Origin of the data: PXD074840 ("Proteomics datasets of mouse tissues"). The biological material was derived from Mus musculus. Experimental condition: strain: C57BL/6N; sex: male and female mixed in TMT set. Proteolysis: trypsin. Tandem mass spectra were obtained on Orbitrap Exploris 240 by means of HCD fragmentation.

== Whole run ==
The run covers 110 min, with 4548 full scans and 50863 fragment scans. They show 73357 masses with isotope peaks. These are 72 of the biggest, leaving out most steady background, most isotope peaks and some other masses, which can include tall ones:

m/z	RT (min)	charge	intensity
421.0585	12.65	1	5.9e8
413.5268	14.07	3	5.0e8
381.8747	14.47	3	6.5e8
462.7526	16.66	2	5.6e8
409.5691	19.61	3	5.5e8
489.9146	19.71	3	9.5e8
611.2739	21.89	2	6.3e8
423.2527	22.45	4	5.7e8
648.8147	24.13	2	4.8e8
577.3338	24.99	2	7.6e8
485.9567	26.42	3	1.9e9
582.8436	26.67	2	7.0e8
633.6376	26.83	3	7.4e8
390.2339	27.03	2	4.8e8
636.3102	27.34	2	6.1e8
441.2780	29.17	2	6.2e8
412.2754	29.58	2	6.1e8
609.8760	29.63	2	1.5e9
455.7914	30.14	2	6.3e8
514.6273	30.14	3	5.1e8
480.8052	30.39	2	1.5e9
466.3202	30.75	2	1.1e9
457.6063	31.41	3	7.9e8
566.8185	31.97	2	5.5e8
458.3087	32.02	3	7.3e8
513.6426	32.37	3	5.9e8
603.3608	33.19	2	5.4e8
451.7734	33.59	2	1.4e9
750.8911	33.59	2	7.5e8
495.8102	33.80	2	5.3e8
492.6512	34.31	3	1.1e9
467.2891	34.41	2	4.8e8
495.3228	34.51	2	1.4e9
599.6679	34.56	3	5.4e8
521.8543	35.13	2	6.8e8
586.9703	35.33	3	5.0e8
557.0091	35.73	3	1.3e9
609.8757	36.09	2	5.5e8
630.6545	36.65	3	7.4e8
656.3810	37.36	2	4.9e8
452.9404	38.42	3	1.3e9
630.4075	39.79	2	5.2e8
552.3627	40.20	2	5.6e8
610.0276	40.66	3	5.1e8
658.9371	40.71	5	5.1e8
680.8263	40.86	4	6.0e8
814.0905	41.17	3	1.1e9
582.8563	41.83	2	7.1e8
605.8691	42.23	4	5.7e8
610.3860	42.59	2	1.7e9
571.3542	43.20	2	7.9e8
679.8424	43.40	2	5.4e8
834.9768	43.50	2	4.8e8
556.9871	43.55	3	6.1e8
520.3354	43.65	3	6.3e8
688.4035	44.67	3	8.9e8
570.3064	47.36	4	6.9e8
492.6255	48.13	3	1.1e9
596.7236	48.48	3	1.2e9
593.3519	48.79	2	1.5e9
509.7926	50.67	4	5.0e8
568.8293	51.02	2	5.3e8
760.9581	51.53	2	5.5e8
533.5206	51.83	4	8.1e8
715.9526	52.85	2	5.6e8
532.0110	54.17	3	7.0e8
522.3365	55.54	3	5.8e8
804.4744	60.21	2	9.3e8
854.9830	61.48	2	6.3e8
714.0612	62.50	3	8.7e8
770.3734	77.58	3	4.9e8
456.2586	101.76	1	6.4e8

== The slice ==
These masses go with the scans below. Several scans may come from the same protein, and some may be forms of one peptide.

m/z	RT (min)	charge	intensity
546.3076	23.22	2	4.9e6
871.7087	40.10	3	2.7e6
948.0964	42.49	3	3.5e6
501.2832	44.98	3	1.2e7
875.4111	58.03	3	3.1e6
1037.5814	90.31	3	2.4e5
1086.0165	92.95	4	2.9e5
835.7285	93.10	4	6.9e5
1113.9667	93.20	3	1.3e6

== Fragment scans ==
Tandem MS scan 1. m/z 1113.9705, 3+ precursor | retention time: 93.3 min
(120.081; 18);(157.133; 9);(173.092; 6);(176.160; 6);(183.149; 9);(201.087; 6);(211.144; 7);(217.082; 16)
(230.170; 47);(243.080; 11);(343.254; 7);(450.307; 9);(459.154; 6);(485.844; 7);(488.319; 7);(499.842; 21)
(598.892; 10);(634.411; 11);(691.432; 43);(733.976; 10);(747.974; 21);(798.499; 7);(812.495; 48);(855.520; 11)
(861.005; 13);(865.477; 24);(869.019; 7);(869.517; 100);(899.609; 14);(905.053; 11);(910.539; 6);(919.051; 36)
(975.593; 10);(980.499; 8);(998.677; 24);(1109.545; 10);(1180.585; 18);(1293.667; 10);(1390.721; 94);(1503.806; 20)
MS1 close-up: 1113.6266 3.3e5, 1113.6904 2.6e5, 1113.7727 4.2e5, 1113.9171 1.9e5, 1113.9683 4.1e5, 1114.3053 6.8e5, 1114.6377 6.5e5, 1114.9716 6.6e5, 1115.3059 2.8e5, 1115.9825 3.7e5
Top candidate: (tmt)-LAQK(tmt)VPTANLENVLPLAEDFTEILSR 0.99
Protein: Vitamin D-binding protein (Gc, P21614)
Assigned peaks:
488.319,y4
865.477,y7
980.499,y8
1109.545,y9
1180.585,y10
1293.667,y11
1390.721,y12
1503.806,y13
343.254,b1
899.609,b4
450.307,b4(2+)
998.677,b5
499.842,b5(2+)
598.892,b7(2+)
634.411,b8(2+)
691.432,b9(2+)
747.974,b10(2+)
812.495,b11(2+)
869.517,b12(2+)
919.051,b13(2+)
975.593,b14(2+)
861.005,b12-17(2+)
910.539,b13-17(2+)
173.092,internal TA
183.149,internal LP-28
201.087,internal AE
211.144,internal LP
120.081,F immonium
230.170,tag ion

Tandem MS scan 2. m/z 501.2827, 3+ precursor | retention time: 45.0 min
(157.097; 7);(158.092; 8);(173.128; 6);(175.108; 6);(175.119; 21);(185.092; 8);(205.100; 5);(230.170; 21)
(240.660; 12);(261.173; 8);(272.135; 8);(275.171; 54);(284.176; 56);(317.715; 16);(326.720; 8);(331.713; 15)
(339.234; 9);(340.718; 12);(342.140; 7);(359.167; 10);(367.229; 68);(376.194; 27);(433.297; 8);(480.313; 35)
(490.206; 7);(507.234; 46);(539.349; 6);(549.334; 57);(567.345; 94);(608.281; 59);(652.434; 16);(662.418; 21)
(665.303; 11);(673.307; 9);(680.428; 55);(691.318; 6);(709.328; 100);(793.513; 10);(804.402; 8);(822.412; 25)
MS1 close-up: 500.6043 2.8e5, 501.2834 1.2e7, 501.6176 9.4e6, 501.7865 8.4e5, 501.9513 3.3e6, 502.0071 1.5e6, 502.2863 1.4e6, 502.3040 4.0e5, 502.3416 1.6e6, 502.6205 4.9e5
Top candidate: (tmt)-HLSLLTTMSNR 0.99
Protein: Vitamin D-binding protein (Gc, P21614)
Assigned peaks:
175.119,y1
376.194,y3
507.234,y4
608.281,y5
709.328,y6
822.412,y7
367.229,b1
480.313,b2
240.660,b2(2+)
567.345,b3
284.176,b3(2+)
680.428,b4
340.718,b4(2+)
793.513,b5
158.092,y1-17
272.135,y2-17
359.167,y3-17
490.206,y4-17
691.318,y6-18
804.402,y7-18
549.334,b3-18
275.171,b3-18(2+)
662.418,b4-18
331.713,b4-18(2+)
339.234,a1
539.349,a3
652.434,a4
230.170,tag ion

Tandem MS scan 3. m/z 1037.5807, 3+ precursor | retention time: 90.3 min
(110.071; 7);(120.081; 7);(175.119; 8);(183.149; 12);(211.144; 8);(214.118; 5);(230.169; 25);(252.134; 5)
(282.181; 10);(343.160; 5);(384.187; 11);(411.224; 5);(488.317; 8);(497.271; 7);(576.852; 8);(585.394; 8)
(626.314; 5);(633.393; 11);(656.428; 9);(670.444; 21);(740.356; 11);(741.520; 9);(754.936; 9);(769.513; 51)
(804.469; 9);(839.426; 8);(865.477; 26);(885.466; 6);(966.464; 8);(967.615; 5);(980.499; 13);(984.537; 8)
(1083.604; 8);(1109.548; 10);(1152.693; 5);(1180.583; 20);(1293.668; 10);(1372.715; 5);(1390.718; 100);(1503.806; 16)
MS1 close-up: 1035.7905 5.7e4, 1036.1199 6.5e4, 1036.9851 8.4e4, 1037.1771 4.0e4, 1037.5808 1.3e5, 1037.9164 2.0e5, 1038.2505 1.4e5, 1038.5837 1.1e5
Relative to scan 1, this peptide measures about 229.17 Da lighter. Shared peaks include that scan's y4, y7, y8, y9, y10, y11, y12 and y13. Moved by the same mass, divided by the ion's charge: that scan's b4 to 670.444, b5 to 769.513, b9(2+) to 576.852, b10(2+) to 633.393, b12(2+) to 754.936.
Top candidate: LAQK(tmt)VPTANLENVLPLAEDFTEILSR 0.99
Protein: Vitamin D-binding protein (Gc, P21614)
Assigned peaks:
175.119,y1
488.317,y4
865.477,y7
980.499,y8
1109.548,y9
1180.583,y10
1293.668,y11
1390.718,y12
1503.806,y13
670.444,b4
769.513,b5
967.615,b7
1152.693,b9
576.852,b9(2+)
633.393,b10(2+)
754.936,b12(2+)
804.469,b13(2+)
1372.715,y12-18
741.520,a5
183.149,internal LP-28
211.144,internal LP
214.118,internal NV
282.181,internal PLA
343.160,internal ENV
384.187,internal PTAN
411.224,internal PLAE
497.271,internal PTANL
585.394,internal QK(tmt)V
626.314,internal PTANLE
656.428,internal AQK(tmt)V
120.081,F immonium
230.169,tag ion

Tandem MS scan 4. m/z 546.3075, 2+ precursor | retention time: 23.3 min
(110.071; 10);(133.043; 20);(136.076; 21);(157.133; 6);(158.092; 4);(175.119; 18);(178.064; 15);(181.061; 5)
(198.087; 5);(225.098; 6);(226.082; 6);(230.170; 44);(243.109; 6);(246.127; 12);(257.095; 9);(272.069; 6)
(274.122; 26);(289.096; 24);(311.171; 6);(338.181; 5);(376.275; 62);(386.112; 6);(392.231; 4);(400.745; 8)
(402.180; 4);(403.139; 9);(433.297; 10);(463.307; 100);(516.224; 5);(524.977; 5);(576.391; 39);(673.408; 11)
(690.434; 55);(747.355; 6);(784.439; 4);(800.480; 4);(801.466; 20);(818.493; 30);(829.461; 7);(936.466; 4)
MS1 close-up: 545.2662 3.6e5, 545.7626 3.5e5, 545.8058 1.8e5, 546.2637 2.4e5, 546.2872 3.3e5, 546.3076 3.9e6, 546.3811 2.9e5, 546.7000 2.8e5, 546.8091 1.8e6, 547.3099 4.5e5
Top candidate: IC(cam)QNLSK(tmt) 0.99
Protein: Vitamin D-binding protein (Gc, P21614)
Assigned peaks:
376.275,y1
463.307,y2
576.391,y3
690.434,y4
818.493,y5
274.122,b2
402.180,b3
516.224,b4
673.408,y4-17
800.480,y5-18
801.466,y5-17
400.745,y5-18(2+)
246.127,a2
243.109,internal QN
289.096,internal C(cam)Q
403.139,internal C(cam)QN
133.043,C(cam) immonium
230.170,tag ion

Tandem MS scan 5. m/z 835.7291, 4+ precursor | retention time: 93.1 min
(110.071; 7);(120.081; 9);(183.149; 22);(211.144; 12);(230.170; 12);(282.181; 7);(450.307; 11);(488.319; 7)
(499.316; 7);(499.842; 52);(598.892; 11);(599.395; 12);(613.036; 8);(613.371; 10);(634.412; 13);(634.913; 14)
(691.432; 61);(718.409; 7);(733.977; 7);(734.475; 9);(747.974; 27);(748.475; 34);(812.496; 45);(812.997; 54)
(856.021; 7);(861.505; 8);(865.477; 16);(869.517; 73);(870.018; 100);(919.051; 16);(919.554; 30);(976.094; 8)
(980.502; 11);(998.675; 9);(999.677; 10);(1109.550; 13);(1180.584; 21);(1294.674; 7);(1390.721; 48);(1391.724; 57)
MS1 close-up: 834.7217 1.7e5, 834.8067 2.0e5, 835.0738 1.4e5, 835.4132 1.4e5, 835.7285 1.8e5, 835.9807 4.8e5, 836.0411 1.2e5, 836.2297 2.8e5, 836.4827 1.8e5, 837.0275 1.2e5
The same neutral mass as scan 1, at another charge and at about the same time. Shared peaks include scan 1's b12(2+), b13(2+), y4, y7, y8, y9, y10 and y12.
Top candidate: (tmt)-LAQK(tmt)VPTANLENVLPLAEDFTEILSR 0.99
Protein: Vitamin D-binding protein (Gc, P21614)
Assigned peaks:
488.319,y4
718.409,y6
865.477,y7
980.502,y8
1109.550,y9
1180.584,y10
1390.721,y12
450.307,b4(2+)
998.675,b5
499.842,b5(2+)
598.892,b7(2+)
634.412,b8(2+)
691.432,b9(2+)
747.974,b10(2+)
812.496,b11(2+)
869.517,b12(2+)
919.051,b13(2+)
183.149,internal LP-28
211.144,internal LP
282.181,internal PLA
120.081,F immonium
230.170,tag ion
599.395,b7(2+)+i
634.913,b8(2+)+i
748.475,b10(2+)+i
812.997,b11(2+)+i
870.018,b12(2+)+i
919.554,b13(2+)+i
999.677,b5+i
1391.724,y12+i

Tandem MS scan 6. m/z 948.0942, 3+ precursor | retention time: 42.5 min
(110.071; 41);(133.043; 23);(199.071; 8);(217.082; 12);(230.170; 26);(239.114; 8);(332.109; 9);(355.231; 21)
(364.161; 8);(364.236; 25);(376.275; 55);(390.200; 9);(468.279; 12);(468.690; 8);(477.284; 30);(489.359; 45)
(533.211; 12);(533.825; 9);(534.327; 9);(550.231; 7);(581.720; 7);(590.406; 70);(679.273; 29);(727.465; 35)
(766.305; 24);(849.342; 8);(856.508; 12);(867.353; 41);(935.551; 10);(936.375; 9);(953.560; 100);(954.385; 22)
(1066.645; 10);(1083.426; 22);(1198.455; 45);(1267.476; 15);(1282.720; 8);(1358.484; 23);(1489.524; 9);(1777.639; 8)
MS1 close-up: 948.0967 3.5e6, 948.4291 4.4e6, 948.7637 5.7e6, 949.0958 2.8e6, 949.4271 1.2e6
Top candidate: (tmt)-C(cam)C(cam)ESTSEDC(cam)MASELPEHTIK(tmt) 0.99
Protein: Vitamin D-binding protein (Gc, P21614)
Assigned peaks:
376.275,y1
489.359,y2
590.406,y3
727.465,y4
364.236,y4(2+)
856.508,y5
953.560,y6
477.284,y6(2+)
1066.645,y7
533.825,y7(2+)
1282.720,y9
390.200,b1
550.231,b2
679.273,b3
766.305,b4
867.353,b5
954.385,b6
1083.426,b7
1198.455,b8
1358.484,b9
1489.524,b10
355.231,y4-18(2+)
935.551,y6-18
468.279,y6-18(2+)
849.342,b5-18
936.375,b6-18
199.071,internal ES-18
217.082,internal ES
239.114,internal HT
332.109,internal SED
364.161,internal PEH
110.071,H immonium
133.043,C(cam) immonium
230.170,tag ion
534.327,y7(2+)+i

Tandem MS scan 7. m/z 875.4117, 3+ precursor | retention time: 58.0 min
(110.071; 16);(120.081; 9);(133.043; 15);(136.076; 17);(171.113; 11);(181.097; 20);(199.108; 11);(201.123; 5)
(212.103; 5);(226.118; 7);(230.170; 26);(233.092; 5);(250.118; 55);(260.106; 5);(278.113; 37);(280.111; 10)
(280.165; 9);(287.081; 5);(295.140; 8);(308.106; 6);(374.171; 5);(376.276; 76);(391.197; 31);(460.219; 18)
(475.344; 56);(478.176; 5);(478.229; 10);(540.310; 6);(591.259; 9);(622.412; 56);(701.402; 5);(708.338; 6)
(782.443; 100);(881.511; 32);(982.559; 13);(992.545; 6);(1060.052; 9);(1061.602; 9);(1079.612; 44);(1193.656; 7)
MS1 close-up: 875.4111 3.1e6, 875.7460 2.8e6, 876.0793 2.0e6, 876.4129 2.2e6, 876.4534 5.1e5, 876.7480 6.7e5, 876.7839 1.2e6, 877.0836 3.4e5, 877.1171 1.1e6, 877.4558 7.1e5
Top candidate: NYLSMVGSC(cam)C(cam)TSANPTVC(cam)FVK(tmt) 0.99
Protein: Vitamin D-binding protein (Gc, P21614)
Assigned peaks:
376.276,y1
475.344,y2
622.412,y3
782.443,y4
881.511,y5
982.559,y6
1079.612,y7
540.310,y7(2+)
1193.656,y8
278.113,b2
391.197,b3
478.229,b4
708.338,b6
1061.602,y7-18
260.106,b2-18
374.171,b3-17
460.219,b4-18
591.259,b5-18
250.118,a2
171.113,internal PT-28
181.097,internal PT-18
199.108,internal PT
201.123,internal LS
212.103,internal NP
280.111,internal C(cam)F-28
308.106,internal C(cam)F
120.081,F immonium
133.043,C(cam) immonium
136.076,Y immonium
230.170,tag ion

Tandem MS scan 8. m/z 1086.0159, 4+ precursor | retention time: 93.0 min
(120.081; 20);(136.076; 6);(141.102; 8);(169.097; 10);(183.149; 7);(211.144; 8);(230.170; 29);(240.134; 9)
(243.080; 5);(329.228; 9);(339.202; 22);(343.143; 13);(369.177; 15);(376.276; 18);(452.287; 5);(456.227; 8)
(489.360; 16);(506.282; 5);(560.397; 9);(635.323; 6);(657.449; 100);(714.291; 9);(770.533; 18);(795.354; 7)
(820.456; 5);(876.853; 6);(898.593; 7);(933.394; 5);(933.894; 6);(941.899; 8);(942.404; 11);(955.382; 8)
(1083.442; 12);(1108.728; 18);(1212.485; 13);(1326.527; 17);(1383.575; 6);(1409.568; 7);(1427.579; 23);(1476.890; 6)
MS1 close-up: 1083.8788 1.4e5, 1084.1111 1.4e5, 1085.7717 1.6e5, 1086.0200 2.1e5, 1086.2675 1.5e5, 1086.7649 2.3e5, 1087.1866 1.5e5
Top candidate: (tmt)-FEEC(cam)C(cam)QENTPMNIFMC(cam)TYFMPAAEPLQLPAIK(tmt) selected as M+2 0.70 or (tmt)-FEEC(cam)C(cam)QENTPMN(deam)IFMC(cam)TYFMPAAEPLQLPAIK(tmt) selected as M+1 0.30
A deamidated peptide is hard to tell from a heavier isotope of the unmodified one.
Protein: Vitamin D-binding protein (Gc, P21614)
Assigned peaks (top candidate):
376.276,y1
489.360,y2
560.397,y3
657.449,y4
329.228,y4(2+)
770.533,y5
898.593,y6
1108.728,y8
1476.890,y12
506.282,b2
635.323,b3
795.354,b4
955.382,b5
1083.442,b6
1212.485,b7
1326.527,b8
1427.579,b9
1409.568,b9-18
141.102,internal PA-28
169.097,internal PA
183.149,internal PL-28
211.144,internal PL
240.134,internal PAA
339.202,internal PLQ
343.143,internal PMN
369.177,internal PAAE
452.287,internal PLQL
456.227,internal PMNI
120.081,F immonium
136.076,Y immonium
230.170,tag ion

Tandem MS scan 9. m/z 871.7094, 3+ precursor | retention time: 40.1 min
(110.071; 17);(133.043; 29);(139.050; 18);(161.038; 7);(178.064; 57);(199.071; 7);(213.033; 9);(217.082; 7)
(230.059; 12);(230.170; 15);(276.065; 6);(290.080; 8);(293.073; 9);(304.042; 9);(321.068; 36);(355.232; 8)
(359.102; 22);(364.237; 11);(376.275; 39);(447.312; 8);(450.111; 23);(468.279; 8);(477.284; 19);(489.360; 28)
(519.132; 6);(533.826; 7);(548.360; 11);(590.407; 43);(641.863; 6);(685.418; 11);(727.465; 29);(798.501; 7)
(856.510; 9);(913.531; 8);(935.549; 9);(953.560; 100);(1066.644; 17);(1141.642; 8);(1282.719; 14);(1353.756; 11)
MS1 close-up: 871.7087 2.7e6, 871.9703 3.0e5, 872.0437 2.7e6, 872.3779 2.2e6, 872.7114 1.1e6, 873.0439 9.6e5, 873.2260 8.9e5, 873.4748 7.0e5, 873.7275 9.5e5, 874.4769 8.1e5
Against scan 6, the neutral mass is about 229.15 Da lighter. Shared peaks include that scan's y4, y4(2+), y5, y6, y6(2+), y7, y7(2+) and y9. Moved by the same mass: scan 6's b2 to 321.068, b3 to 450.111.
Top candidate: C(cam)C(cam)ESTSEDC(cam)MASELPEHTIK(tmt) 0.99
Protein: Vitamin D-binding protein (Gc, P21614)
Assigned peaks:
376.275,y1
489.360,y2
590.407,y3
727.465,y4
364.237,y4(2+)
856.510,y5
953.560,y6
477.284,y6(2+)
1066.644,y7
533.826,y7(2+)
1282.719,y9
641.863,y9(2+)
1353.756,y10
321.068,b2
450.111,b3
355.232,y4-18(2+)
935.549,y6-18
468.279,y6-18(2+)
519.132,b4-18
133.043,a1
293.073,a2
199.071,internal ES-18
217.082,internal ES
276.065,internal DC(cam)
290.080,internal C(cam)E
110.071,H immonium
230.170,tag ion

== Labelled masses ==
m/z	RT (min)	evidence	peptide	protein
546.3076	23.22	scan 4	IC(cam)QNLSK(tmt)	Gc
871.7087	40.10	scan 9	C(cam)C(cam)ESTSEDC(cam)MASELPEHTIK(tmt)	Gc
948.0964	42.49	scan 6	(tmt)-C(cam)C(cam)ESTSEDC(cam)MASELPEHTIK(tmt)	Gc
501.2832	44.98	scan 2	(tmt)-HLSLLTTMSNR	Gc
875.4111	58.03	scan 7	NYLSMVGSC(cam)C(cam)TSANPTVC(cam)FVK(tmt)	Gc
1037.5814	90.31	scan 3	LAQK(tmt)VPTANLENVLPLAEDFTEILSR	Gc
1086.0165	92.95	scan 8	(tmt)-FEEC(cam)C(cam)QENTPMNIFMC(cam)TYFMPAAEPLQLPAIK(tmt) selected as M+2 (uncertain)	Gc
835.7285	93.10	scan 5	(tmt)-LAQK(tmt)VPTANLENVLPLAEDFTEILSR	Gc
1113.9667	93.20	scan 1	(tmt)-LAQK(tmt)VPTANLENVLPLAEDFTEILSR	Gc

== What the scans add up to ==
- Scans 1, 2, 3, 4, 5, 6, 7, 8 and 9: 6 peptides of Vitamin D-binding protein (Gc, P21614). These scans cover residues 181-201, 208-218, 239-291 and 296-327 of its 476 residues.